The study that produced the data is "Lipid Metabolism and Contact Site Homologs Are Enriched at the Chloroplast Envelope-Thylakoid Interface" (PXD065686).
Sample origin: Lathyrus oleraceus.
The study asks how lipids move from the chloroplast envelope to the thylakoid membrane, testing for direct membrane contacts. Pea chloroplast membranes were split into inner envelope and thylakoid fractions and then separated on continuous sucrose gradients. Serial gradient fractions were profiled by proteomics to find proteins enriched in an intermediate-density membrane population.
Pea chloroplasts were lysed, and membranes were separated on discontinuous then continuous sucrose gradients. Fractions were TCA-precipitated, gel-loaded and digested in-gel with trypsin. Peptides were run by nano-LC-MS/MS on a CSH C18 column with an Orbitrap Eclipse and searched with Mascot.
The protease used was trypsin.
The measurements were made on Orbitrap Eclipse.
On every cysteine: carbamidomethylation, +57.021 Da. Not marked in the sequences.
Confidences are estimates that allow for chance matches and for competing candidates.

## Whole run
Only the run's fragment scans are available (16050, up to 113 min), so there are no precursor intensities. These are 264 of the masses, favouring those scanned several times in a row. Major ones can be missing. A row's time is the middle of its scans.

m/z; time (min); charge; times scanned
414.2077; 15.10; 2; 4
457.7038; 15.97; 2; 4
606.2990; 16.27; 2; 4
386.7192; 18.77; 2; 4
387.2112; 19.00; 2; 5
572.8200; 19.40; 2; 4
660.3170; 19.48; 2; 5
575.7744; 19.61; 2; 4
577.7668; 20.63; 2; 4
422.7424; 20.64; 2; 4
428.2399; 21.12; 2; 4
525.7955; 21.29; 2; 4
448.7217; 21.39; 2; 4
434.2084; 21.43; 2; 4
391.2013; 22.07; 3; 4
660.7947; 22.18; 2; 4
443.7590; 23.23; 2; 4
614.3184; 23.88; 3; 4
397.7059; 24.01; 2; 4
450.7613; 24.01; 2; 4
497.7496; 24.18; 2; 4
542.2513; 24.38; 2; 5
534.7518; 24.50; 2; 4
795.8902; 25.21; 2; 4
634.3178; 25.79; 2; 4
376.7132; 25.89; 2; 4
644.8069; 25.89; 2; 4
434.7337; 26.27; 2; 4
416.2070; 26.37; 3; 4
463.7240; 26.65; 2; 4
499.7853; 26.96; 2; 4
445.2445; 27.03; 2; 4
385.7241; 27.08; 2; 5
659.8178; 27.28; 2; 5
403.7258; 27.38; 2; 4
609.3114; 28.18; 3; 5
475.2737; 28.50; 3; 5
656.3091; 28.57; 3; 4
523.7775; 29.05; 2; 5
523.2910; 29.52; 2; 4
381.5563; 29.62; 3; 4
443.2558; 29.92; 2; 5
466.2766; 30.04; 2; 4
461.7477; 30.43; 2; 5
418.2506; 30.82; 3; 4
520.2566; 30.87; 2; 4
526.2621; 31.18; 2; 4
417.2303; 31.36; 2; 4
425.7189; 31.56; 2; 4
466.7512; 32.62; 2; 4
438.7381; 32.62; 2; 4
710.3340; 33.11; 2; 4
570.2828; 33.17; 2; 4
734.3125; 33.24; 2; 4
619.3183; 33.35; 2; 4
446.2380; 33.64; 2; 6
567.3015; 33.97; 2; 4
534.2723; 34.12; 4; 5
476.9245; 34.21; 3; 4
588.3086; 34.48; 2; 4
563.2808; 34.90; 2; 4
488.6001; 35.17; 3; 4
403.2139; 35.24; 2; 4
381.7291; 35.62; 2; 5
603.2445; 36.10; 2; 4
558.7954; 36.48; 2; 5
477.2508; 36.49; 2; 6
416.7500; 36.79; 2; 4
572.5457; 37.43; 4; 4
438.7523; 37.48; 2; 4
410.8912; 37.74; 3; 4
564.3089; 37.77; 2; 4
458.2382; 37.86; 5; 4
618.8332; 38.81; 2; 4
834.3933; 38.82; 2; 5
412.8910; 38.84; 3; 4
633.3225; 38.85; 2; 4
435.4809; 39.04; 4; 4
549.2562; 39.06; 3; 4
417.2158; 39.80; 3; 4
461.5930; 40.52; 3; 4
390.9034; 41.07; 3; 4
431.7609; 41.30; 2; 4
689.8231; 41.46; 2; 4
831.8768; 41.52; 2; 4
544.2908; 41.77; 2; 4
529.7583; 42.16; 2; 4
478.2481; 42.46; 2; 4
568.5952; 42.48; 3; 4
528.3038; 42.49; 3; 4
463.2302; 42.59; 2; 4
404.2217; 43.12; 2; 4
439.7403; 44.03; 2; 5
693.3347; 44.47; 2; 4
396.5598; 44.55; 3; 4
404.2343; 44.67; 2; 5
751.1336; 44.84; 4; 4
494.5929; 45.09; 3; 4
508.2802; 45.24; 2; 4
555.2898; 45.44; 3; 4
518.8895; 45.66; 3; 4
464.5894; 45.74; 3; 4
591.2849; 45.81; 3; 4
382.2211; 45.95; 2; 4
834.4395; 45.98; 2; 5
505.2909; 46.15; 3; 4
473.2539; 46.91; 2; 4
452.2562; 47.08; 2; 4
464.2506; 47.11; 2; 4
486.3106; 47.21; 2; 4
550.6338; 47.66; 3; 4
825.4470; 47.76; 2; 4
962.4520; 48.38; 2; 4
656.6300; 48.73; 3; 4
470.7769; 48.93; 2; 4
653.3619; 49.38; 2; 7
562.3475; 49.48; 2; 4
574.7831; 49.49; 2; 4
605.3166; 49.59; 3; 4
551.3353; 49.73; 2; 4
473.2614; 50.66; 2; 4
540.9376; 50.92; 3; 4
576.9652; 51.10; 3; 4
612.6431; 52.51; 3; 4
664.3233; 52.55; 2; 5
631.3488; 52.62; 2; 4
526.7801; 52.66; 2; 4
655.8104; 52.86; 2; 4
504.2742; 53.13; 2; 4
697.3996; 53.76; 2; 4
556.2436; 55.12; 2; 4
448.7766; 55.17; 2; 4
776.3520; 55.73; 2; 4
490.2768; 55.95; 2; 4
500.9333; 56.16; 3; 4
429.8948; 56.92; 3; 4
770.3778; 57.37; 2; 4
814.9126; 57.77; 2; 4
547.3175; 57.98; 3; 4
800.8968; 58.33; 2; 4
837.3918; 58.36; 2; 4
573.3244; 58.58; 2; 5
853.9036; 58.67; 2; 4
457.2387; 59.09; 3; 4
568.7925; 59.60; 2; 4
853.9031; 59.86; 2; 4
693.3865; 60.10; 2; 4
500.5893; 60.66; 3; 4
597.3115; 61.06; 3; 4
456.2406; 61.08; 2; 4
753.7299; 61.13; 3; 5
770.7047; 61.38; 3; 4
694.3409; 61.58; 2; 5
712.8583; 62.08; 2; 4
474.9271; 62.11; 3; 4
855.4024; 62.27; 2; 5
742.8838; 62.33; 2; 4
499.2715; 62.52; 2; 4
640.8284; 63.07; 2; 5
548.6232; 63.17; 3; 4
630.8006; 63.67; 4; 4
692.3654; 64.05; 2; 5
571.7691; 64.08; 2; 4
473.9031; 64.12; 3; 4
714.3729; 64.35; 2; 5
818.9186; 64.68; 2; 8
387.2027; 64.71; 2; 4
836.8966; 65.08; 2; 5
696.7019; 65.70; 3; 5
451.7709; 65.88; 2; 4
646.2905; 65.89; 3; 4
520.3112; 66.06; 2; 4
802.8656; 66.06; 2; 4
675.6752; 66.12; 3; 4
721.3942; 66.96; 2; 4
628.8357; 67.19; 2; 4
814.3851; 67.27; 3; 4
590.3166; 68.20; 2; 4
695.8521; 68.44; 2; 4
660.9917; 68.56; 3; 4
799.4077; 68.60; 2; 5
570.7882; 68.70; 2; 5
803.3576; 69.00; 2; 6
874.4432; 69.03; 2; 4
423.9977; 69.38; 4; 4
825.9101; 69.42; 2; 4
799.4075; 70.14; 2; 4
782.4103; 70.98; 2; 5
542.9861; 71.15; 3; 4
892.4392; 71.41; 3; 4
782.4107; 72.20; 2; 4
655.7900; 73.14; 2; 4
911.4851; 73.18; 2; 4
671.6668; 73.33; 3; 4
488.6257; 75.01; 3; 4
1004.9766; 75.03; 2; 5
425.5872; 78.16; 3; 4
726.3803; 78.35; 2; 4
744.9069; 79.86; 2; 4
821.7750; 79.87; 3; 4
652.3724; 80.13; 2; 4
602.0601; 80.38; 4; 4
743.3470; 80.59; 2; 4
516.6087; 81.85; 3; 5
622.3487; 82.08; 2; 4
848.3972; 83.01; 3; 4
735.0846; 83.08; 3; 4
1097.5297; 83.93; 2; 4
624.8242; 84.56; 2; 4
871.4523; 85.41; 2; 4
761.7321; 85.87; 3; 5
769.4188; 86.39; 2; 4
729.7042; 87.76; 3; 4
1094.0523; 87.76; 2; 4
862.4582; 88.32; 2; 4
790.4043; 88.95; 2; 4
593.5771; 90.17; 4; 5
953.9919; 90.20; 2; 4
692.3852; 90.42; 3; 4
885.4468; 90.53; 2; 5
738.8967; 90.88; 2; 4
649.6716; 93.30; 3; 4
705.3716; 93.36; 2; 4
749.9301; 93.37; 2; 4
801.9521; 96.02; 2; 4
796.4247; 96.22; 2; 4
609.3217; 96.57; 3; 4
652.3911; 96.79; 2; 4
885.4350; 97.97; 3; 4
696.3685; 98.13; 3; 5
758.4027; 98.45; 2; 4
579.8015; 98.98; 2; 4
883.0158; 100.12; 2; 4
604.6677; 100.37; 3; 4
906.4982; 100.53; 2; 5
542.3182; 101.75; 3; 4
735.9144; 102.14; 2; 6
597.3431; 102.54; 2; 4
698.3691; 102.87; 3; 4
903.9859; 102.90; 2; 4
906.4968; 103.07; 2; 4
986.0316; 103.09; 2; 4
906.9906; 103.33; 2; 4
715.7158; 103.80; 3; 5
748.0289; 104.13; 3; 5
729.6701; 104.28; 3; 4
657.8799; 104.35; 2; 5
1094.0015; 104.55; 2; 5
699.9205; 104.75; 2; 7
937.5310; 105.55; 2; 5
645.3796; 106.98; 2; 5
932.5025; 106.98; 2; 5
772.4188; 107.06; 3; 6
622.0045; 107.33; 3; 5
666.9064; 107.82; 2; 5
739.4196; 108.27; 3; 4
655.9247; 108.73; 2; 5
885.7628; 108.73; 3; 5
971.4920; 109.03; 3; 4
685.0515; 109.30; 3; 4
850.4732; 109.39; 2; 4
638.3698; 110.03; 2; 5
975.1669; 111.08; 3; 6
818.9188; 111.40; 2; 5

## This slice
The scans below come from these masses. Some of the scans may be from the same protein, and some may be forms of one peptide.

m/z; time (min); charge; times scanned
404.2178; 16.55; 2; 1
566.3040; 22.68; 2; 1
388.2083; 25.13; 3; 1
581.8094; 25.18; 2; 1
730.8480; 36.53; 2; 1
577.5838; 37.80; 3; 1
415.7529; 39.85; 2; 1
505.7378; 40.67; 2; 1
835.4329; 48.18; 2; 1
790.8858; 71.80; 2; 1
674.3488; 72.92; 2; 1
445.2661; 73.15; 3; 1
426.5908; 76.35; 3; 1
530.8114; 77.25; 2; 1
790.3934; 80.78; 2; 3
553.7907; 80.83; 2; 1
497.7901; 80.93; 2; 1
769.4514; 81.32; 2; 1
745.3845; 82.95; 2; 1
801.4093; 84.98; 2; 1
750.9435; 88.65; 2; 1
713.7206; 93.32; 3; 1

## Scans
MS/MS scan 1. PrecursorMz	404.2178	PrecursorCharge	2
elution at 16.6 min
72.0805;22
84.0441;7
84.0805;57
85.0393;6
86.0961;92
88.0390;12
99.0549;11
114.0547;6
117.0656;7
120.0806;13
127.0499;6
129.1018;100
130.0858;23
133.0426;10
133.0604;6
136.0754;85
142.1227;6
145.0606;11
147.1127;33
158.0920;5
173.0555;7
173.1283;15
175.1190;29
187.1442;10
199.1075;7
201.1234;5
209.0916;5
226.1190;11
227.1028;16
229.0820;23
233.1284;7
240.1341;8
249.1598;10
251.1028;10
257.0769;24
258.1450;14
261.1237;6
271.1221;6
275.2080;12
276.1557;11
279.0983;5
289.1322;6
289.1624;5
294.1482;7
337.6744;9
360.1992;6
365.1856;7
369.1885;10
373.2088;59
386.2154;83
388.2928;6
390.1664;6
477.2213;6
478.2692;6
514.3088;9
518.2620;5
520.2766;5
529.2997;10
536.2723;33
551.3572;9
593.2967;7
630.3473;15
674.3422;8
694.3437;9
Rank 1: ITDLAM[+15.9949]K, very strong, 99%
Ions assigned:
| m/z | ion |
|---|---|
| 84.0805 | immonium K-NH3 |
| 86.0961 | immonium L/I |
| 88.0390 | immonium D |
| 129.1018 | y1-H2O |
| 130.0858 | y1-NH3 |
| 147.1127 | y1 |
| 187.1442 | a2 |
| 294.1482 | y2 |
| 365.1856 | y3 |
| 478.2692 | y4 |
| 529.2997 | y5-CH4SO |
| 593.2967 | y5 |
| 630.3473 | y6-CH4SO |
| 694.3437 | y6 |
Probable second peptide in the scan: GSLYDCKPGGR, 3+, precursor 403.86. Ions: b2 145.0606, y1 175.1190, b3 258.1450, y3 289.1624, y4 386.2154, y5 514.3088, y6 674.3422

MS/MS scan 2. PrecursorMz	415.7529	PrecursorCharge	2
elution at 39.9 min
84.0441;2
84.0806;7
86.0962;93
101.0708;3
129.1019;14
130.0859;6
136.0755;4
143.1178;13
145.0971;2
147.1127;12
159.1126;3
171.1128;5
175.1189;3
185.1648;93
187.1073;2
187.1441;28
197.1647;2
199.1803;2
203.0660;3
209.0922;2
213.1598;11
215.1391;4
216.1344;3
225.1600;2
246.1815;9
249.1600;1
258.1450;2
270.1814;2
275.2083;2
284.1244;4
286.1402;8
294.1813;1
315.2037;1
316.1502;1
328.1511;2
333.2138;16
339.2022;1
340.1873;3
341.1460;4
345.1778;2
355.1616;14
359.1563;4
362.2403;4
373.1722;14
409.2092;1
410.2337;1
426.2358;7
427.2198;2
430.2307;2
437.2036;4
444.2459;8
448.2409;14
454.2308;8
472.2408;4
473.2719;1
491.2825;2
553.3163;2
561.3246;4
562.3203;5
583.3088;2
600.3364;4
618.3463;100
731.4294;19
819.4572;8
Rank 1: VIGIDSVK, very strong, 99%
Ions assigned:
| m/z | ion |
|---|---|
| 84.0806 | immonium K-NH3 |
| 86.0962 | immonium L/I |
| 129.1019 | y1-H2O |
| 130.0859 | y1-NH3 |
| 143.1178 | internal-IG-CO |
| 147.1127 | y1 |
| 159.1126 | internal-SV-CO |
| 171.1128 | internal-IG |
| 185.1648 | a2 |
| 187.1073 | internal-SV |
| 203.0660 | internal-DS |
| 213.1598 | b2 |
| 246.1815 | y2 |
| 270.1814 | b3 |
| 286.1402 | internal-GID |
| 315.2037 | y3-H2O |
| 316.1502 | internal-IDS |
| 333.2138 | y3 |
| 373.1722 | internal-GIDS |
| 430.2307 | y4-H2O |
| 448.2409 | y4 |
| 561.3246 | y5 |
| 600.3364 | y6-H2O |
| 618.3463 | y6 |
| 731.4294 | y7 |
Probable second peptide in the scan: TLIVSGLAESKK, 3+, precursor 415.92. Ions: b2 215.1391, y2 275.2083, y3 362.2403, y4 491.2825, y5 562.3203, y8 819.4572

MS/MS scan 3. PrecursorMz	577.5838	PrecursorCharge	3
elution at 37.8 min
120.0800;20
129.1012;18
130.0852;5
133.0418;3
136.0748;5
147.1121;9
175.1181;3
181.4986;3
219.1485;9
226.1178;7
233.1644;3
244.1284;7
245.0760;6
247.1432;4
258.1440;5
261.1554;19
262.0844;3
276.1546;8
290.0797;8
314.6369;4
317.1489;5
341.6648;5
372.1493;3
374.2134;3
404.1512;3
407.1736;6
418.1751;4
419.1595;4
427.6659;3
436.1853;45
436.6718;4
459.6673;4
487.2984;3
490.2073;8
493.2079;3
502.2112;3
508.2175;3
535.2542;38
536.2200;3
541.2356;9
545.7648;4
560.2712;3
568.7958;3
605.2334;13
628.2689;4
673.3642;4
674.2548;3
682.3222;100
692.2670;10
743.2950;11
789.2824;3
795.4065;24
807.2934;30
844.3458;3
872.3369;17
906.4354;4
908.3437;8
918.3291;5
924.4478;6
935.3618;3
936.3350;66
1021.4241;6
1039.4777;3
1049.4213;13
Rank 1: not identified

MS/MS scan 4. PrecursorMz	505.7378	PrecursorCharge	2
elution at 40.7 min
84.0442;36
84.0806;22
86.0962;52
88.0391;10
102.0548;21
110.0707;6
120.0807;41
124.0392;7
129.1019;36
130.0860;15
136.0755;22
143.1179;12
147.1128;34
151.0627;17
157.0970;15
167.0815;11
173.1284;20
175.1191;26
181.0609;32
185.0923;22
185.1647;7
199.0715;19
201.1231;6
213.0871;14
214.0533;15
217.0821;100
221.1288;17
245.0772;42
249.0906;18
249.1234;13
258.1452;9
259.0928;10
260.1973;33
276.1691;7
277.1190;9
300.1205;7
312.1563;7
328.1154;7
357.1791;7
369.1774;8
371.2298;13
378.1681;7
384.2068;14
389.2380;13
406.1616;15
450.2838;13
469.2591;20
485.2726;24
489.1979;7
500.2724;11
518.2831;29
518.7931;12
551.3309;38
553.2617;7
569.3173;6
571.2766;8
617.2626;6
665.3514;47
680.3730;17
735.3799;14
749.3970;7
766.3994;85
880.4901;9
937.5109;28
Rank 1: DETFEEIK, very strong, 99%
Ions assigned:
| m/z | ion |
|---|---|
| 84.0442 | immonium E-H2O |
| 84.0806 | immonium K-NH3 |
| 86.0962 | immonium L/I |
| 88.0391 | a1 |
| 102.0548 | immonium E |
| 120.0807 | immonium F |
| 129.1019 | y1-H2O |
| 130.0860 | y1-NH3 |
| 147.1128 | y1 |
| 217.0821 | a2 |
| 221.1288 | internal-TF-CO |
| 245.0772 | b2 |
| 249.1234 | internal-TF |
| 259.0928 | internal-EE |
| 260.1973 | y2 |
| 277.1190 | internal-FE |
| 328.1154 | b3-H2O |
| 371.2298 | y3-H2O |
| 378.1681 | internal-ETF |
| 389.2380 | y3 |
| 406.1616 | internal-FEE |
| 500.2724 | y4-H2O |
| 518.2831 | y4 |
| 665.3514 | y5 |
| 766.3994 | y6 |

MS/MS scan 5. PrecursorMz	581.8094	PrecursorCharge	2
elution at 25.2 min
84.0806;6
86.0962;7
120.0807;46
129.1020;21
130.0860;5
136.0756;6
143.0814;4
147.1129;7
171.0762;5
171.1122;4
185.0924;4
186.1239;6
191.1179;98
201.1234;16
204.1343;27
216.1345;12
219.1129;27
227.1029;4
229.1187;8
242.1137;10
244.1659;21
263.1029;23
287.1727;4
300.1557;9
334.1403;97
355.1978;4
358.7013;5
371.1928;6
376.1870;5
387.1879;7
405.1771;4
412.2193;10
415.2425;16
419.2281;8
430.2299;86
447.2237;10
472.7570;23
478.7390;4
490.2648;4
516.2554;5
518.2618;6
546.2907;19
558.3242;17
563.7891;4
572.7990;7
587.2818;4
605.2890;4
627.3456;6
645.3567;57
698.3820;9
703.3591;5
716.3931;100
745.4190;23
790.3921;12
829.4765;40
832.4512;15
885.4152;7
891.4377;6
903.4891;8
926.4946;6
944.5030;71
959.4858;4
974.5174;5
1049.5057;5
Rank 1: AFDLASKPEGK, very strong, 99%
Ions assigned:
| m/z | ion |
|---|---|
| 84.0806 | immonium K-NH3 |
| 86.0962 | immonium L/I |
| 120.0807 | immonium F |
| 129.1020 | y1-H2O |
| 130.0860 | y1-NH3 |
| 147.1129 | y1 |
| 186.1239 | y2-H2O |
| 191.1179 | a2 |
| 201.1234 | internal-DL-CO |
| 204.1343 | y2 |
| 216.1345 | internal-SK |
| 219.1129 | b2 |
| 227.1029 | internal-PE |
| 229.1187 | internal-DL |
| 263.1029 | internal-FD |
| 287.1727 | internal-ASK |
| 300.1557 | internal-DLA |
| 334.1403 | b3 |
| 355.1978 | internal-KPE |
| 358.7013 | y7²⁺ |
| 376.1870 | internal-FDL |
| 387.1879 | internal-DLAS |
| 412.2193 | y4-H2O |
| 415.2425 | y8²⁺ |
| 419.2281 | a4 |
| 430.2299 | y4 |
| 447.2237 | b4 |
| 472.7570 | y9²⁺ |
| 490.2648 | a5 |
| 518.2618 | b5 |
| 546.2907 | y10²⁺ |
| 558.3242 | y5 |
| 572.7990 | prec-H2O²⁺ |
| 587.2818 | b6-H2O |
| 605.2890 | b6 |
| 627.3456 | y6-H2O |
| 645.3567 | y6 |
| 698.3820 | y7-H2O |
| 716.3931 | y7 |
| 829.4765 | y8 |
| 926.4946 | y9-H2O |
| 944.5030 | y9 |
| 959.4858 | b9 |

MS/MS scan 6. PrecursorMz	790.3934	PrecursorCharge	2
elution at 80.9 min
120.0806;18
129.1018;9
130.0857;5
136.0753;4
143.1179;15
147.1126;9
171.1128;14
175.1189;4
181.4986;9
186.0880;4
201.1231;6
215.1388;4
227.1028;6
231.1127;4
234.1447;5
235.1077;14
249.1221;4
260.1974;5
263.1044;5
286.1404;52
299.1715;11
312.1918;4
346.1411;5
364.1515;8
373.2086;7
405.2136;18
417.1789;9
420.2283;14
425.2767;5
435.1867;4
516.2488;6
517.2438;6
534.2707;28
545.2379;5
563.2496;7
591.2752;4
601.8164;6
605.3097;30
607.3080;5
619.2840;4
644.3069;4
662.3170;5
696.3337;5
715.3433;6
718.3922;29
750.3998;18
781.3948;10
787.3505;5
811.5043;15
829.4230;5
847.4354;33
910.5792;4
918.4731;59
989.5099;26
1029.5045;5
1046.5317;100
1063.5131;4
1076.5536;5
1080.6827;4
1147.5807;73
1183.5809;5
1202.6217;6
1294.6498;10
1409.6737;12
Rank 1: VADFTGAAELANCLK, very strong, 99%
Ions assigned:
| m/z | ion |
|---|---|
| 120.0806 | immonium F |
| 129.1018 | y1-H2O |
| 130.0857 | y1-NH3 |
| 143.1179 | a2 |
| 147.1126 | y1 |
| 171.1128 | b2 |
| 186.0880 | internal-AN |
| 231.1127 | internal-FT-H2O |
| 235.1077 | internal-DF-CO |
| 249.1221 | internal-FT |
| 260.1974 | y2 |
| 263.1044 | internal-DF |
| 286.1404 | b3 |
| 299.1715 | internal-LAN |
| 346.1411 | internal-DFT-H2O |
| 364.1515 | internal-DFT |
| 420.2283 | y3 |
| 435.1867 | internal-ADFT |
| 516.2488 | b5-H2O |
| 517.2438 | y4-NH3 |
| 534.2707 | y4 |
| 591.2752 | b6 |
| 605.3097 | y5 |
| 644.3069 | b7-H2O |
| 662.3170 | b7 |
| 696.3337 | y13-H2O²⁺ |
| 715.3433 | b8-H2O |
| 718.3922 | y6 |
| 781.3948 | prec-H2O²⁺ |
| 829.4230 | y7-H2O |
| 847.4354 | y7 |
| 918.4731 | y8 |
| 989.5099 | y9 |
| 1029.5045 | y10-NH3 |
| 1147.5807 | y11 |
| 1294.6498 | y12 |
| 1409.6737 | y13 |

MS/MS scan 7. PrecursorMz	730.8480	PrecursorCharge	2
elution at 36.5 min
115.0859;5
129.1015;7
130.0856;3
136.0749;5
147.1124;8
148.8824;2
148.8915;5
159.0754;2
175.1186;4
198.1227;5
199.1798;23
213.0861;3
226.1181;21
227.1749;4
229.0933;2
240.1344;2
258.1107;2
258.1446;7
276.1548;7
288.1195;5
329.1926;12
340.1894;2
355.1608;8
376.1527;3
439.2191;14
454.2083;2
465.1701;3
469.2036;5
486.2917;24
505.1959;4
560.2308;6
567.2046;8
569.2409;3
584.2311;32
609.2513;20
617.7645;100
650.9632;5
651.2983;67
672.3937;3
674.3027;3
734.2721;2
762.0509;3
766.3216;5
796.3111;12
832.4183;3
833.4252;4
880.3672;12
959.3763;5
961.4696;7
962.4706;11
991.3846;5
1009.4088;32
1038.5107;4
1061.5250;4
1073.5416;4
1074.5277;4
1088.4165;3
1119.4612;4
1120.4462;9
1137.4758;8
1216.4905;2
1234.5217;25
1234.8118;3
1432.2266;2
Rank 1: LIPQENDPDYEK, very strong, 99%
Ions assigned:
| m/z | ion |
|---|---|
| 129.1015 | y1-H2O |
| 130.0856 | y1-NH3 |
| 136.0749 | immonium Y |
| 147.1124 | y1 |
| 198.1227 | internal-PQ-CO |
| 199.1798 | a2 |
| 213.0861 | internal-DP |
| 226.1181 | internal-PQ |
| 227.1749 | b2 |
| 258.1107 | internal-QE |
| 258.1446 | y2-H2O |
| 276.1548 | y2 |
| 355.1608 | internal-PQE |
| 376.1527 | internal-PDY |
| 439.2191 | y3 |
| 469.2036 | internal-PQEN |
| 505.1959 | internal-PDYE |
| 560.2308 | y9-H2O²⁺ |
| 569.2409 | y9²⁺ |
| 584.2311 | internal-PQEND |
| 609.2513 | y10-NH3²⁺ |
| 617.7645 | y10²⁺ |
| 651.2983 | y5 |
| 674.3027 | y11²⁺ |
| 766.3216 | y6 |
| 880.3672 | y7 |
| 1009.4088 | y8 |
| 1119.4612 | y9-H2O |
| 1120.4462 | y9-NH3 |
| 1137.4758 | y9 |
| 1234.5217 | y10 |

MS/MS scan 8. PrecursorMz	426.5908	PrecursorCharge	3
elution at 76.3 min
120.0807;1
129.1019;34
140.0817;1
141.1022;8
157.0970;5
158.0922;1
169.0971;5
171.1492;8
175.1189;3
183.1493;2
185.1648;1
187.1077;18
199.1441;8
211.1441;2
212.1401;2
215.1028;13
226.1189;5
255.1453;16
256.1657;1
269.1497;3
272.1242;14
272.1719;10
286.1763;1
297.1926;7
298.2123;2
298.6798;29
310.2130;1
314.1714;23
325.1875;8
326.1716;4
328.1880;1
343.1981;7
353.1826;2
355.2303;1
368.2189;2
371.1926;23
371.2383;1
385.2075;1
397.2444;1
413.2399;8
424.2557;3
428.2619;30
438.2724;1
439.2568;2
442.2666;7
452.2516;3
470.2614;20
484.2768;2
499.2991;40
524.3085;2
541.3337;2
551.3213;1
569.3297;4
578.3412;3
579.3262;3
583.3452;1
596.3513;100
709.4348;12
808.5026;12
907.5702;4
Rank 1: GVDVVVIPAGVPR, very strong, 99%
Ions assigned:
| m/z | ion |
|---|---|
| 129.1019 | a2 |
| 141.1022 | internal-PA-CO |
| 157.0970 | b2 |
| 158.0922 | y1-NH3 |
| 169.0971 | internal-PA |
| 171.1492 | internal-VV-CO |
| 175.1189 | y1 |
| 183.1493 | internal-IP-CO |
| 187.1077 | internal-VD-CO |
| 199.1441 | internal-VV |
| 211.1441 | internal-IP |
| 215.1028 | internal-VD |
| 226.1189 | internal-PAG |
| 255.1453 | y2-NH3 |
| 272.1242 | b3 |
| 272.1719 | y2 |
| 298.2123 | internal-VVV |
| 298.6798 | y6²⁺ |
| 310.2130 | internal-VIP |
| 314.1714 | internal-VDV |
| 325.1875 | internal-PAGV |
| 343.1981 | a4 |
| 353.1826 | b4-H2O |
| 371.1926 | b4 |
| 371.2383 | y3 |
| 413.2399 | internal-VDVV |
| 428.2619 | y4 |
| 442.2666 | a5 |
| 452.2516 | b5-H2O |
| 470.2614 | b5 |
| 499.2991 | y5 |
| 541.3337 | a6 |
| 551.3213 | b6-H2O |
| 569.3297 | b6 |
| 579.3262 | y6-NH3 |
| 596.3513 | y6 |
| 709.4348 | y7 |
| 808.5026 | y8 |
| 907.5702 | y9 |

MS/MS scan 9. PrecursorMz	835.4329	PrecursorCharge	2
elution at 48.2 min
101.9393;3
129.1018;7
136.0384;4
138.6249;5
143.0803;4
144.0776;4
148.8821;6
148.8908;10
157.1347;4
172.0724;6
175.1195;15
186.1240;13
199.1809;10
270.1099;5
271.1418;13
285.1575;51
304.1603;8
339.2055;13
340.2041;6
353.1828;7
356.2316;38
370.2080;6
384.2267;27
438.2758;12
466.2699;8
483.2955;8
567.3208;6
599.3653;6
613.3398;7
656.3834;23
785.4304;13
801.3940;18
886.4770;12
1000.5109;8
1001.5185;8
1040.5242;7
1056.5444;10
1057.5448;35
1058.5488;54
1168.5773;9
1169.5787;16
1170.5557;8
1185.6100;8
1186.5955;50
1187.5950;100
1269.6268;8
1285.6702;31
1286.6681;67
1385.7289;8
Rank 1: unassigned

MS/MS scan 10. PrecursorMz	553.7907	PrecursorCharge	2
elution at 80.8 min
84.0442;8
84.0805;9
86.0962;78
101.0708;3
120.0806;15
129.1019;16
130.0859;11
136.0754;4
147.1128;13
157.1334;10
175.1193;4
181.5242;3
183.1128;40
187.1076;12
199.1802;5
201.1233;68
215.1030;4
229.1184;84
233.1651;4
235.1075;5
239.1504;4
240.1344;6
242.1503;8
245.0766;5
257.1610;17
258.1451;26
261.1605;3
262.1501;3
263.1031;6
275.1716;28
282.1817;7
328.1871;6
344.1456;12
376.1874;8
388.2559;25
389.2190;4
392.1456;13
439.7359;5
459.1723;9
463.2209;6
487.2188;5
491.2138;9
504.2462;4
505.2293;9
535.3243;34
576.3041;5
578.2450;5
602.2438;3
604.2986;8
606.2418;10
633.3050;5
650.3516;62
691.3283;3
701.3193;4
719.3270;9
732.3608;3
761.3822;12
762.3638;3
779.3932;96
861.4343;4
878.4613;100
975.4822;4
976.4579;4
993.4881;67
Rank 1: LDVEDFLQK, very strong, 99%
Ions assigned:
| m/z | ion |
|---|---|
| 84.0442 | immonium E-H2O |
| 84.0805 | immonium K-NH3 |
| 86.0962 | immonium L/I |
| 101.0708 | immonium Q |
| 120.0806 | immonium F |
| 129.1019 | y1-H2O |
| 130.0859 | y1-NH3 |
| 147.1128 | y1 |
| 187.1076 | internal-DV-CO |
| 201.1233 | a2 |
| 215.1030 | internal-DV |
| 229.1184 | b2 |
| 233.1651 | internal-FL-CO |
| 235.1075 | internal-DF-CO |
| 242.1503 | internal-LQ |
| 245.0766 | internal-ED |
| 257.1610 | y2-H2O |
| 258.1451 | y2-NH3 |
| 261.1605 | internal-FL |
| 263.1031 | internal-DF |
| 275.1716 | y2 |
| 328.1871 | b3 |
| 344.1456 | internal-DVE |
| 376.1874 | internal-DFL |
| 388.2559 | y3 |
| 389.2190 | internal-FLQ |
| 392.1456 | internal-EDF |
| 439.7359 | y7²⁺ |
| 459.1723 | internal-DVED |
| 491.2138 | internal-VEDF |
| 504.2462 | internal-DFLQ |
| 505.2293 | internal-EDFL |
| 535.3243 | y4 |
| 650.3516 | y5 |
| 691.3283 | a6 |
| 701.3193 | b6-H2O |
| 719.3270 | b6 |
| 761.3822 | y6-H2O |
| 762.3638 | y6-NH3 |
| 779.3932 | y6 |
| 861.4343 | y7-NH3 |
| 878.4613 | y7 |
| 975.4822 | y8-H2O |
| 976.4579 | y8-NH3 |
| 993.4881 | y8 |

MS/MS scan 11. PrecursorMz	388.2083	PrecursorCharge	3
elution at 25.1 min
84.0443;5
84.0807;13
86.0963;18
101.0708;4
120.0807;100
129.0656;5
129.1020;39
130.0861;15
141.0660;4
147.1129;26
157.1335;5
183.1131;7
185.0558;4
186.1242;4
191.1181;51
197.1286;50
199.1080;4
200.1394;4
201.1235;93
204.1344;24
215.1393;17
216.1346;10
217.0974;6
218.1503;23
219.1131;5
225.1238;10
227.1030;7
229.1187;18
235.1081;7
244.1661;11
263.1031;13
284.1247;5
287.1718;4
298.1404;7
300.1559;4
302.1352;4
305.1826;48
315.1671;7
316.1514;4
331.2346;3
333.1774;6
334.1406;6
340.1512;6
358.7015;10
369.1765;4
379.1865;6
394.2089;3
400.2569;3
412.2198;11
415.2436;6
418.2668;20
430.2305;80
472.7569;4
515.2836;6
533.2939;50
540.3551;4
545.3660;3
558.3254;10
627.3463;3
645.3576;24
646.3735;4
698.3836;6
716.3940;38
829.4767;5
The same neutral mass as scan 5, in a different charge state and at about the same time. The peaks in common include scan 5's y4, y5, y6, y7, y7²⁺, y8, y8²⁺ and y9²⁺.
Rank 1: AFDLASKPEGK, very strong, 99%
Ions assigned:
| m/z | ion |
|---|---|
| 84.0443 | immonium E-H2O |
| 84.0807 | immonium K-NH3 |
| 86.0963 | immonium L/I |
| 120.0807 | immonium F |
| 129.1020 | y1-H2O |
| 130.0861 | y1-NH3 |
| 147.1129 | y1 |
| 186.1242 | y2-H2O |
| 191.1181 | a2 |
| 199.1080 | internal-PE-CO |
| 201.1235 | internal-DL-CO |
| 204.1344 | y2 |
| 216.1346 | internal-SK |
| 219.1131 | b2 |
| 227.1030 | internal-PE |
| 229.1187 | internal-DL |
| 235.1081 | internal-FD-CO |
| 263.1031 | internal-FD |
| 284.1247 | internal-PEG |
| 287.1718 | internal-ASK |
| 300.1559 | internal-DLA |
| 315.1671 | y3-H2O |
| 316.1514 | y3-NH3 |
| 333.1774 | y3 |
| 334.1406 | b3 |
| 358.7015 | y7²⁺ |
| 400.2569 | internal-LASK |
| 412.2198 | y4-H2O |
| 415.2436 | y8²⁺ |
| 430.2305 | y4 |
| 472.7569 | y9²⁺ |
| 558.3254 | y5 |
| 627.3463 | y6-H2O |
| 645.3576 | y6 |
| 698.3836 | y7-H2O |
| 716.3940 | y7 |
| 829.4767 | y8 |

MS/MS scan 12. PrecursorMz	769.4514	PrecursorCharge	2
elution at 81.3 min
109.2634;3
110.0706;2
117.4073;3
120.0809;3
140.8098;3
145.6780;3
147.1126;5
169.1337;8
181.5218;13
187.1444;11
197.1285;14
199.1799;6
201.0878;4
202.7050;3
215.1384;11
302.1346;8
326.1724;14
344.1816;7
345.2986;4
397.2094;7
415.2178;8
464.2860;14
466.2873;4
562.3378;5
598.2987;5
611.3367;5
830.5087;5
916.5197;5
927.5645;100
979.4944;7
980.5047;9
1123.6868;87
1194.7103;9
Rank 1: LTEAPVPGTTLGILR, strong, 90%
Ions assigned:
| m/z | ion |
|---|---|
| 187.1444 | a2 |
| 197.1285 | b2-H2O |
| 201.0878 | internal-EA |
| 215.1384 | b2 |
| 302.1346 | internal-TEA |
| 326.1724 | b3-H2O |
| 344.1816 | b3 |
| 397.2094 | b4-H2O |
| 415.2178 | b4 |
| 464.2860 | y9²⁺ |
| 562.3378 | y11²⁺ |
| 611.3367 | b6 |
| 830.5087 | y8 |
| 927.5645 | y9 |
| 1123.6868 | y11 |
| 1194.7103 | y12 |

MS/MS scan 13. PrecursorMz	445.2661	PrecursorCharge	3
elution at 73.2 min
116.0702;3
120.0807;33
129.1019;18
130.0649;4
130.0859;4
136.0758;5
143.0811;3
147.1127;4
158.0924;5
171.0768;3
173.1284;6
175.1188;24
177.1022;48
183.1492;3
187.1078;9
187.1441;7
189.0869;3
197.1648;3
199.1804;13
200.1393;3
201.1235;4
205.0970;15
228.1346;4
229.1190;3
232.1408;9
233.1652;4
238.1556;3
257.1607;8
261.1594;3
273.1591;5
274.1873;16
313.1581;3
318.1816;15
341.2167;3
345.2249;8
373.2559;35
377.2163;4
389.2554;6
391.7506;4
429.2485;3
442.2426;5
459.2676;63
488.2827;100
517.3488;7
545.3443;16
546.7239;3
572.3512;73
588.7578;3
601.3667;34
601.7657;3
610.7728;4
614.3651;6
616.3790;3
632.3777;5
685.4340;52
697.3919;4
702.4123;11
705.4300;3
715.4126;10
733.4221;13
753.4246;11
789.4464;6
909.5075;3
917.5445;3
Rank 1: KLFGVSTLDVVR, very strong, 99%
Ions assigned:
| m/z | ion |
|---|---|
| 120.0807 | immonium F |
| 158.0924 | y1-NH3 |
| 171.0768 | internal-ST-H2O |
| 175.1188 | y1 |
| 177.1022 | internal-FG-CO |
| 187.1078 | internal-VS |
| 189.0869 | internal-ST |
| 201.1235 | internal-LD-CO |
| 205.0970 | internal-FG |
| 229.1190 | internal-LD |
| 233.1652 | internal-LF-CO |
| 257.1607 | y2-NH3 |
| 261.1594 | internal-LF |
| 274.1873 | y2 |
| 318.1816 | internal-LFG |
| 373.2559 | y3 |
| 389.2554 | b3 |
| 429.2485 | b4-NH3 |
| 488.2827 | y4 |
| 517.3488 | a5 |
| 545.3443 | b5 |
| 601.3667 | y5 |
| 614.3651 | b6-H2O |
| 632.3777 | b6 |
| 702.4123 | y6 |
| 705.4300 | a7 |
| 715.4126 | b7-H2O |
| 733.4221 | b7 |
| 789.4464 | y7 |

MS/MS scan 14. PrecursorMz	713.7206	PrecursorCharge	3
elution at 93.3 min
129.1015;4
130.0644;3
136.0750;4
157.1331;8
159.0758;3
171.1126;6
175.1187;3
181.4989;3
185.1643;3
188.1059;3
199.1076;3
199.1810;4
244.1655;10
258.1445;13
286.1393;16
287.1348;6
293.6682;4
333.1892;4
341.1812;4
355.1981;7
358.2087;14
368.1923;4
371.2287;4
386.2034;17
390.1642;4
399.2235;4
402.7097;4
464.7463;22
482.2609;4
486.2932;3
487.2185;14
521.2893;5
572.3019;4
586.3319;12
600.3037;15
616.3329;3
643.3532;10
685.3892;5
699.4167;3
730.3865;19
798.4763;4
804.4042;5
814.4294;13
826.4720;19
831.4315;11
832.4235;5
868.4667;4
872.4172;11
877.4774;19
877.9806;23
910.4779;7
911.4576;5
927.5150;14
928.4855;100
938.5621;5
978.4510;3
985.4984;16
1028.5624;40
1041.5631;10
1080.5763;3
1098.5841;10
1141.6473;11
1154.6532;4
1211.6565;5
Rank 1: TGAGVPPYELLLPTSGPGVTGR, very strong, 99%
Ions assigned:
| m/z | ion |
|---|---|
| 136.0750 | immonium Y |
| 159.0758 | b2 |
| 171.1126 | internal-PT-CO |
| 175.1187 | y1 |
| 199.1076 | internal-PT |
| 258.1445 | internal-GVT |
| 286.1393 | internal-PTS |
| 287.1348 | b4 |
| 293.6682 | y6²⁺ |
| 333.1892 | y3 |
| 355.1981 | internal-PGVT |
| 358.2087 | a5 |
| 368.1923 | b5-H2O |
| 386.2034 | b5 |
| 390.1642 | internal-PYE |
| 399.2235 | internal-LPTS |
| 464.7463 | y10²⁺ |
| 487.2185 | internal-PPYE |
| 521.2893 | y11²⁺ |
| 586.3319 | y6 |
| 600.3037 | internal-PPYEL |
| 616.3329 | internal-PYELL |
| 643.3532 | y7 |
| 730.3865 | y8 |
| 831.4315 | y9 |
| 868.4667 | y17-H2O²⁺ |
| 872.4172 | b9 |
| 877.4774 | y17²⁺ |
| 877.9806 | y17²⁺ isotope |
| 910.4779 | y10-H2O |
| 911.4576 | y10-NH3 |
| 928.4855 | y10 |
| 985.4984 | b10 |
| 1041.5631 | y11 |
| 1080.5763 | b11-H2O |
| 1098.5841 | b11 |
| 1154.6532 | y12 |
| 1211.6565 | b12 |

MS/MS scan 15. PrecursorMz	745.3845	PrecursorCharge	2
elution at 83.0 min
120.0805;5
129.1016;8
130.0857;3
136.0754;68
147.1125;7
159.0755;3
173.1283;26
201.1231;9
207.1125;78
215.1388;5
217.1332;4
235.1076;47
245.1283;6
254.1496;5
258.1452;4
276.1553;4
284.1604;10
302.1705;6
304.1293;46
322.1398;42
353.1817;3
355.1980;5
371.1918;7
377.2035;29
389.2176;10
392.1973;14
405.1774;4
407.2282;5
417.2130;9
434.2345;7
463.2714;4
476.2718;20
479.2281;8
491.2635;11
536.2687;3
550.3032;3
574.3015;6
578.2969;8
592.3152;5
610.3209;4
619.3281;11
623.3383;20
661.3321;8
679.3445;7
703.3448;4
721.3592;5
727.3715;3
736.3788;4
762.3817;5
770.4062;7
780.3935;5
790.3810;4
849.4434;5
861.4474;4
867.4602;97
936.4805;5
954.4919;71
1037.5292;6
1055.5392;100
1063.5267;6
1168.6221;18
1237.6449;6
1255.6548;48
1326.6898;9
Rank 1: YASLTSPFFVTEK, very strong, 99%
Ions assigned:
| m/z | ion |
|---|---|
| 120.0805 | immonium F |
| 129.1016 | y1-H2O |
| 130.0857 | y1-NH3 |
| 136.0754 | immonium Y |
| 147.1125 | y1 |
| 159.0755 | internal-AS |
| 173.1283 | internal-SL-CO |
| 201.1231 | internal-SL |
| 207.1125 | a2 |
| 215.1388 | internal-LT |
| 217.1332 | internal-PF-CO |
| 235.1076 | b2 |
| 245.1283 | internal-PF |
| 258.1452 | y2-H2O |
| 276.1553 | y2 |
| 284.1604 | internal-SLT-H2O |
| 302.1705 | internal-SLT |
| 304.1293 | b3-H2O |
| 322.1398 | b3 |
| 377.2035 | y3 |
| 392.1973 | internal-PFF |
| 417.2130 | b4-H2O |
| 434.2345 | y7²⁺ |
| 476.2718 | y4 |
| 479.2281 | internal-SPFF |
| 491.2635 | internal-PFFV |
| 536.2687 | b5 |
| 592.3152 | internal-PFFVT |
| 619.3281 | y11-H2O²⁺ |
| 623.3383 | y5 |
| 721.3592 | internal-PFFVTE |
| 736.3788 | prec-H2O²⁺ |
| 770.4062 | y6 |
| 849.4434 | y7-H2O |
| 867.4602 | y7 |
| 936.4805 | y8-H2O |
| 954.4919 | y8 |
| 1037.5292 | y9-H2O |
| 1055.5392 | y9 |
| 1168.6221 | y10 |
| 1237.6449 | y11-H2O |
| 1255.6548 | y11 |
| 1326.6898 | y12 |

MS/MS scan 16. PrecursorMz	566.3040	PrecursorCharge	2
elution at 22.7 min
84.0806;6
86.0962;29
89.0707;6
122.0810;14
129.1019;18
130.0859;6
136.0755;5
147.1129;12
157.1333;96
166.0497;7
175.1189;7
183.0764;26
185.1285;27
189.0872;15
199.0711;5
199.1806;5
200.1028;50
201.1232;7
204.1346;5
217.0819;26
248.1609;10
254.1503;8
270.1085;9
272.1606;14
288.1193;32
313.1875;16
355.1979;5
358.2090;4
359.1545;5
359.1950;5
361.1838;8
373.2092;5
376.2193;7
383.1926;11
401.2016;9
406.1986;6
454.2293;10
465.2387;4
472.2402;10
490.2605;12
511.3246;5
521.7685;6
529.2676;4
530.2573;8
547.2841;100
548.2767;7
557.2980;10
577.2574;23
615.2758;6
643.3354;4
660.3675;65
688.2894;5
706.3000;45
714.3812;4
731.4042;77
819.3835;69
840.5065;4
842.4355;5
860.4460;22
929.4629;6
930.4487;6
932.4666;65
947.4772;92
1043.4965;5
Rank 1: ALSEAIGNQTK, very strong, 99%
Ions assigned:
| m/z | ion |
|---|---|
| 84.0806 | immonium K-NH3 |
| 86.0962 | immonium L/I |
| 129.1019 | y1-H2O |
| 130.0859 | y1-NH3 |
| 147.1129 | y1 |
| 157.1333 | a2 |
| 185.1285 | b2 |
| 189.0872 | internal-SE-CO |
| 199.0711 | internal-SE-H2O |
| 201.1232 | internal-LS |
| 217.0819 | internal-SE |
| 248.1609 | y2 |
| 254.1503 | b3-H2O |
| 270.1085 | internal-SEA-H2O |
| 272.1606 | b3 |
| 288.1193 | internal-SEA |
| 358.2090 | y3-H2O |
| 359.1950 | y3-NH3 |
| 373.2092 | a4 |
| 376.2193 | y3 |
| 383.1926 | b4-H2O |
| 401.2016 | b4 |
| 454.2293 | b5-H2O |
| 465.2387 | y9-H2O²⁺ |
| 472.2402 | b5 |
| 490.2605 | y4 |
| 529.2676 | y5-H2O |
| 530.2573 | y5-NH3 |
| 547.2841 | y5 |
| 557.2980 | prec-H2O²⁺ |
| 643.3354 | y6-NH3 |
| 660.3675 | y6 |
| 714.3812 | y7-NH3 |
| 731.4042 | y7 |
| 842.4355 | y8-H2O |
| 860.4460 | y8 |
| 929.4629 | y9-H2O |
| 930.4487 | y9-NH3 |
| 947.4772 | y9 |

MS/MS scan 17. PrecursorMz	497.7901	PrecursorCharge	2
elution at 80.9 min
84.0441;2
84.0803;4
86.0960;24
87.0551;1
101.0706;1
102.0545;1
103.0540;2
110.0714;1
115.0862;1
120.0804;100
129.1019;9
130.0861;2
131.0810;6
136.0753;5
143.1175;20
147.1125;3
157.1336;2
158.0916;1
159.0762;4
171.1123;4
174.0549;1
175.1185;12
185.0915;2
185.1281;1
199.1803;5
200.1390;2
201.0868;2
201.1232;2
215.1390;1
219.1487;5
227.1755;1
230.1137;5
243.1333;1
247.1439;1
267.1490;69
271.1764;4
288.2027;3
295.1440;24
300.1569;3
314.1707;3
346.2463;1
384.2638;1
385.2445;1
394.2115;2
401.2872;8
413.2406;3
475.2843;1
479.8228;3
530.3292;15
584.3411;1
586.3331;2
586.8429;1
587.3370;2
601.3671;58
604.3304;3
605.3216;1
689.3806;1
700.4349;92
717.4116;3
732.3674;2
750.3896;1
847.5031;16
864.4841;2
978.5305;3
Rank 1: FFVAEIIR, very strong, 99%
Ions assigned:
| m/z | ion |
|---|---|
| 84.0441 | immonium E-H2O |
| 86.0960 | immonium L/I |
| 102.0545 | immonium E |
| 120.0804 | immonium F |
| 143.1175 | internal-VA-CO |
| 158.0916 | y1-NH3 |
| 171.1123 | internal-VA |
| 175.1185 | y1 |
| 199.1803 | internal-II-CO |
| 201.0868 | internal-AE |
| 215.1390 | internal-EI-CO |
| 219.1487 | internal-FV-CO |
| 227.1755 | internal-II |
| 243.1333 | internal-EI |
| 247.1439 | internal-FV |
| 267.1490 | a2 |
| 271.1764 | y2-NH3 |
| 288.2027 | y2 |
| 295.1440 | b2 |
| 300.1569 | internal-VAE |
| 314.1707 | internal-AEI |
| 384.2638 | y3-NH3 |
| 394.2115 | b3 |
| 401.2872 | y3 |
| 413.2406 | internal-VAEI |
| 530.3292 | y4 |
| 584.3411 | y5-NH3 |
| 601.3671 | y5 |
| 700.4349 | y6 |
| 847.5031 | y7 |

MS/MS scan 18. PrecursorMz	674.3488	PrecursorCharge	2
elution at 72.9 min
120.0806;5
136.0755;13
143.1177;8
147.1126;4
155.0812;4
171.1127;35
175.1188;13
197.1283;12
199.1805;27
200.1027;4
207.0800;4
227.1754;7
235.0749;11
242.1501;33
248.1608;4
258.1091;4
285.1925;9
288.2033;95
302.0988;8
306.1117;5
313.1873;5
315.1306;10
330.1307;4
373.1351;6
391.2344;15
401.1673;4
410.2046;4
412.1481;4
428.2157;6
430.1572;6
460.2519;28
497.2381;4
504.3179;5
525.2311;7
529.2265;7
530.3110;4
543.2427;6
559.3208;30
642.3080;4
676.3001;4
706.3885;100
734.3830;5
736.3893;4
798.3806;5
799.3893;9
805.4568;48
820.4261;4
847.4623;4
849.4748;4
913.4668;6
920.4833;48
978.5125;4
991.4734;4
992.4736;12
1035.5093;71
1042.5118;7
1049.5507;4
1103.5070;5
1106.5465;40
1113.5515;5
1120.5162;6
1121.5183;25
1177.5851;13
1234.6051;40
Rank 1: IGAADDVFVGDIR, very strong, 99%
Ions assigned:
| m/z | ion |
|---|---|
| 120.0806 | immonium F |
| 143.1177 | a2 |
| 171.1127 | b2 |
| 175.1188 | y1 |
| 200.1027 | internal-GAA |
| 242.1501 | b3 |
| 258.1091 | internal-AAD |
| 285.1925 | a4 |
| 288.2033 | y2 |
| 302.0988 | internal-ADD |
| 313.1873 | b4 |
| 315.1306 | internal-GAAD |
| 330.1307 | internal-DDV |
| 373.1351 | internal-AADD |
| 401.1673 | internal-ADDV |
| 410.2046 | b5-H2O |
| 428.2157 | b5 |
| 460.2519 | y4 |
| 525.2311 | b6-H2O |
| 543.2427 | b6 |
| 559.3208 | y5 |
| 642.3080 | b7 |
| 706.3885 | y6 |
| 805.4568 | y7 |
| 920.4833 | y8 |
| 1035.5093 | y9 |
| 1106.5465 | y10 |
| 1177.5851 | y11 |
| 1234.6051 | y12 |
Probable second peptide in the scan: IIEGDAEDLPFK, 2+, precursor 673.85. Ions: y1 147.1126, b2 227.1754, y3 391.2344, y4 504.3179, y9 991.4734, y10 1120.5162

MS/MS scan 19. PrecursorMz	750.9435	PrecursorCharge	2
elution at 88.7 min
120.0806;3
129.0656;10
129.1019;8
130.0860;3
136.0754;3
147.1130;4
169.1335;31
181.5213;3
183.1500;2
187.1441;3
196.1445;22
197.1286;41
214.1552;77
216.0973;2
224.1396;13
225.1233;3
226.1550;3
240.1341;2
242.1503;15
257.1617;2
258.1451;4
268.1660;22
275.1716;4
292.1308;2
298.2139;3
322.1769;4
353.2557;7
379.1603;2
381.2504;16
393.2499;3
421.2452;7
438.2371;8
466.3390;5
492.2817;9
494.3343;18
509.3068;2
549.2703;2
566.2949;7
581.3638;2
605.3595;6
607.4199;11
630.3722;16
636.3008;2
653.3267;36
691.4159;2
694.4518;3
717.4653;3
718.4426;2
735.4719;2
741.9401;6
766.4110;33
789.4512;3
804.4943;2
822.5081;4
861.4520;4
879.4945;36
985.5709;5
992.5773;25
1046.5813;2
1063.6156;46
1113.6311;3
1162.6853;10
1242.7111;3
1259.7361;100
Rank 1: QIPVALLISQYQK, very strong, 99%
Ions assigned:
| m/z | ion |
|---|---|
| 129.1019 | y1-H2O |
| 130.0860 | y1-NH3 |
| 136.0754 | immonium Y |
| 147.1130 | y1 |
| 169.1335 | internal-PV-CO |
| 197.1286 | internal-PV |
| 214.1552 | a2 |
| 216.0973 | internal-SQ |
| 224.1396 | b2-H2O |
| 225.1233 | b2-NH3 |
| 242.1503 | b2 |
| 257.1617 | y2-H2O |
| 258.1451 | y2-NH3 |
| 268.1660 | internal-PVA |
| 275.1716 | y2 |
| 292.1308 | internal-QY |
| 298.2139 | internal-ALL |
| 322.1769 | b3-NH3 |
| 379.1603 | internal-SQY |
| 381.2504 | internal-IPVA |
| 421.2452 | b4-NH3 |
| 438.2371 | y3 |
| 492.2817 | b5-NH3 |
| 494.3343 | internal-PVALL |
| 509.3068 | b5 |
| 549.2703 | y4-NH3 |
| 566.2949 | y4 |
| 607.4199 | internal-PVALLI |
| 630.3722 | y11²⁺ |
| 636.3008 | y5-NH3 |
| 653.3267 | y5 |
| 717.4653 | b7-H2O |
| 735.4719 | b7 |
| 741.9401 | prec-H2O²⁺ |
| 766.4110 | y6 |
| 879.4945 | y7 |
| 992.5773 | y8 |
| 1046.5813 | y9-NH3 |
| 1063.6156 | y9 |
| 1162.6853 | y10 |
| 1242.7111 | y11-NH3 |
| 1259.7361 | y11 |

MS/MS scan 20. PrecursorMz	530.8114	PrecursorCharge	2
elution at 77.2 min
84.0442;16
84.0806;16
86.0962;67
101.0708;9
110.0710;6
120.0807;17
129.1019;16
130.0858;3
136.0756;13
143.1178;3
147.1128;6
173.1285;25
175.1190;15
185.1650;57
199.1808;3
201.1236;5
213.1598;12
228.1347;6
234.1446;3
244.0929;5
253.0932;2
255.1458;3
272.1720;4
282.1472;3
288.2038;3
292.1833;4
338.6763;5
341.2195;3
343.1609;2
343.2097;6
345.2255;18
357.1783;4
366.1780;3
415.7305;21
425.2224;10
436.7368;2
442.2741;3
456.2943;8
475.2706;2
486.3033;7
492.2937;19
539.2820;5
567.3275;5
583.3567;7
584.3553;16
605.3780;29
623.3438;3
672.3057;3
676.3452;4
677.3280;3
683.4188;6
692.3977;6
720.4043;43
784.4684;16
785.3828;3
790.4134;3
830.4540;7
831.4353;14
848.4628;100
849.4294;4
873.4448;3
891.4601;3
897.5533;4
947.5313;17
Rank 1: IVQDLFGLR, very strong, 99%
Ions assigned:
| m/z | ion |
|---|---|
| 84.0442 | immonium Q-NH3 |
| 86.0962 | immonium L/I |
| 101.0708 | immonium Q |
| 120.0807 | immonium F |
| 175.1190 | y1 |
| 185.1650 | a2 |
| 213.1598 | b2 |
| 228.1347 | internal-VQ |
| 244.0929 | internal-QD |
| 288.2038 | y2 |
| 341.2195 | b3 |
| 343.1609 | internal-VQD |
| 345.2255 | y3 |
| 357.1783 | internal-QDL |
| 415.7305 | y7-H2O²⁺ |
| 475.2706 | y4-NH3 |
| 492.2937 | y4 |
| 605.3780 | y5 |
| 720.4043 | y6 |
| 830.4540 | y7-H2O |
| 831.4353 | y7-NH3 |
| 848.4628 | y7 |
| 947.5313 | y8 |

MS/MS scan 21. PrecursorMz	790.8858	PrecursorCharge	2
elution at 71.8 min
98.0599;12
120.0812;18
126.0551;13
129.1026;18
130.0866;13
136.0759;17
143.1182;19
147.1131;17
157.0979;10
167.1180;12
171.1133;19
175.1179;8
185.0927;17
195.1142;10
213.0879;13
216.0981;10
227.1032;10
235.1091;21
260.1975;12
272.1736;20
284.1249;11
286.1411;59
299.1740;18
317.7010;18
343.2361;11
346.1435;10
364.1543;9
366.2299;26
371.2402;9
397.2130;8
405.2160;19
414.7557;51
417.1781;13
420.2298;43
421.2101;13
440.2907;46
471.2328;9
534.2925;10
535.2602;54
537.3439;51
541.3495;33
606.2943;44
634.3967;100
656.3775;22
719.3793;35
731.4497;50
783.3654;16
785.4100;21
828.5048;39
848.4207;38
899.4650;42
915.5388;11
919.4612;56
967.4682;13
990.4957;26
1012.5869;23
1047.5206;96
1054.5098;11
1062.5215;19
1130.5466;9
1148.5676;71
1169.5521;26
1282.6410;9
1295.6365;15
Against scan 6, the neutral mass is about 0.98 Da heavier. Shared peaks include that scan's b2, b3, y1, y2 and y3. Shifted by that mass: that scan's y4 to 535.2602, y5 to 606.2943, y6 to 719.3793, y7 to 848.4207, y8 to 919.4612.
Rank 1: VADFTGAAELAN[+0.9840]CLK, very strong, 99%
Ions assigned:
| m/z | ion |
|---|---|
| 120.0812 | immonium F |
| 129.1026 | y1-H2O |
| 130.0866 | y1-NH3 |
| 143.1182 | a2 |
| 147.1131 | y1 |
| 171.1133 | b2 |
| 260.1975 | y2 |
| 286.1411 | b3 |
| 346.1435 | internal-DFT-H2O |
| 364.1543 | internal-DFT |
| 420.2298 | y3 |
| 535.2602 | y4 |
| 606.2943 | y5 |
| 719.3793 | y6 |
| 848.4207 | y7 |
| 919.4612 | y8 |
| 990.4957 | y9 |
| 1047.5206 | y10 |
| 1130.5466 | y11-H2O |
| 1148.5676 | y11 |
| 1295.6365 | y12 |

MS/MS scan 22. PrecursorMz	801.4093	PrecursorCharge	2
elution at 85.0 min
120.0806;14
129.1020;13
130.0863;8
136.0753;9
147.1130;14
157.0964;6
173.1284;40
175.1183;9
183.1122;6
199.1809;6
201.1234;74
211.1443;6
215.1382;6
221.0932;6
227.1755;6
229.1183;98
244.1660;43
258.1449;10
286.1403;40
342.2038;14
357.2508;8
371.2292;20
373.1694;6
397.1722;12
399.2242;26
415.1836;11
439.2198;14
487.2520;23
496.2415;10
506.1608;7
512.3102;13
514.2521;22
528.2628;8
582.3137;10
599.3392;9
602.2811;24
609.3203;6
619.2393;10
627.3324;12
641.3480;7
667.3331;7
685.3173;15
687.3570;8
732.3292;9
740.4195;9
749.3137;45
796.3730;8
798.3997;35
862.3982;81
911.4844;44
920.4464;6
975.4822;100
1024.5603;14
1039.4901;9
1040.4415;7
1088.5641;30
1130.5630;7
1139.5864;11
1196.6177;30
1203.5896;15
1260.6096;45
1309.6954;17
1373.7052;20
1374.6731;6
Rank 1: VELGDILLM[+15.9949]DGGEPK, very strong, 99%
Ions assigned:
| m/z | ion |
|---|---|
| 129.1020 | y1-H2O |
| 130.0863 | y1-NH3 |
| 147.1130 | y1 |
| 199.1809 | internal-IL-CO |
| 201.1234 | a2 |
| 227.1755 | internal-IL |
| 229.1183 | b2 |
| 244.1660 | y2 |
| 286.1403 | internal-LGD |
| 342.2038 | b3 |
| 371.2292 | a4 |
| 399.2242 | b4 |
| 415.1836 | internal-ELGD |
| 487.2520 | y5 |
| 496.2415 | b5-H2O |
| 514.2521 | b5 |
| 599.3392 | a6 |
| 602.2811 | y6 |
| 609.3203 | b6-H2O |
| 627.3324 | b6 |
| 685.3173 | y7-CH4SO |
| 687.3570 | y13²⁺ |
| 740.4195 | b7 |
| 749.3137 | y7 |
| 798.3997 | y8-CH4SO |
| 862.3982 | y8 |
| 911.4844 | y9-CH4SO |
| 975.4822 | y9 |
| 1088.5641 | y10 |
| 1196.6177 | y12-CH4SO |
| 1203.5896 | y11 |
| 1260.6096 | y12 |
| 1309.6954 | y13-CH4SO |
| 1373.7052 | y13 |

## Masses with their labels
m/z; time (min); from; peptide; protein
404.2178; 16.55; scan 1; ITDLAM[+15.9949]K; Peptidase M3A/M3B catalytic domain-containing protein (A0A9D5AHY9)
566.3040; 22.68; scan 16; ALSEAIGNQTK; GTP-binding protein BRASSINAZOLE INSENSITIVE PALE GREEN 2 (A0A9D4XYV8)
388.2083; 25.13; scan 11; AFDLASKPEGK; NAD(P)-binding domain-containing protein (A0A9D4Y402)
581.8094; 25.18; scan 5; AFDLASKPEGK; NAD(P)-binding domain-containing protein (A0A9D4Y402)
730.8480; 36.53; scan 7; LIPQENDPDYEK; Lipoxygenase (A0A9D4VJQ2)
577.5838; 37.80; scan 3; not assigned; -
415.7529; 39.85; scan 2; VIGIDSVK; S1 motif domain-containing protein (A0A9D4WRB1)
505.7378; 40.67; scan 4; DETFEEIK; Lipoxygenase (A0A9D4VJQ2)
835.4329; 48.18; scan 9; not assigned; -
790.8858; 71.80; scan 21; VADFTGAAELAN[+0.9840]CLK; nemdh
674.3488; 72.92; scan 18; IGAADDVFVGDIR; NAD(P)-binding domain-containing protein (A0A9D4Y402)
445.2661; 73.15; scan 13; KLFGVSTLDVVR; nemdh
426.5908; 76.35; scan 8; GVDVVVIPAGVPR; nemdh
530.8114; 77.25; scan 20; IVQDLFGLR; Peptidase M3A/M3B catalytic domain-containing protein (A0A9D5AHY9)
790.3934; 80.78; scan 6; VADFTGAAELANCLK; nemdh
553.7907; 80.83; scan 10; LDVEDFLQK; GTP-binding protein Era (A0A9D5AT57)
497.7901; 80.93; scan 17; FFVAEIIR; GTP-binding protein Era (A0A9D5AT57)
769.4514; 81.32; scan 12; LTEAPVPGTTLGILR; GTP-binding protein BRASSINAZOLE INSENSITIVE PALE GREEN 2 (A0A9D4XYV8)
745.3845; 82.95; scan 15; YASLTSPFFVTEK; mTERF protein (A0A9D5GYV8)
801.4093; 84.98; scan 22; VELGDILLM[+15.9949]DGGEPK; glutamate N-acetyltransferase (A0A9D4W3I3)
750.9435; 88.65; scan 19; QIPVALLISQYQK; Peptidase M3A/M3B catalytic domain-containing protein (A0A9D5AHY9)
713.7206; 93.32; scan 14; TGAGVPPYELLLPTSGPGVTGR; Lipoxygenase (A0A9D4VJQ2)

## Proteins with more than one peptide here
- Scans 1, 19 and 20: 3 peptides of Peptidase M3A/M3B catalytic domain-containing protein (KIW84_052828, A0A9D5AHY9). These scans cover residues 335-341, 399-407 and 469-481 of its 709 residues.
- Scans 4, 7 and 14: 3 peptides of Lipoxygenase (KIW84_071989, A0A9D4VJQ2). These scans cover residues 334-341, 807-818 and 904-925 of its 933 residues.
- Scans 5, 11 and 18: 2 peptides of NAD(P)-binding domain-containing protein (KIW84_034442, A0A9D4Y402). These scans cover residues 122-134 and 301-311 of its 329 residues.
- Scans 6, 8, 13 and 21: 3 peptides of malate dehydrogenase (nemdh, O81609). These scans cover residues 132-159 and 220-231 of its 398 residues.
- Scans 10 and 17: 2 peptides of GTP-binding protein Era (KIW84_042875, A0A9D5AT57). These scans cover residues 305-312 and 376-384 of its 417 residues.
- Scans 12 and 16: 2 peptides of GTP-binding protein BRASSINAZOLE INSENSITIVE PALE GREEN 2 (KIW84_032561, A0A9D4XYV8). These scans cover residues 397-411 and 601-611 of its 632 residues.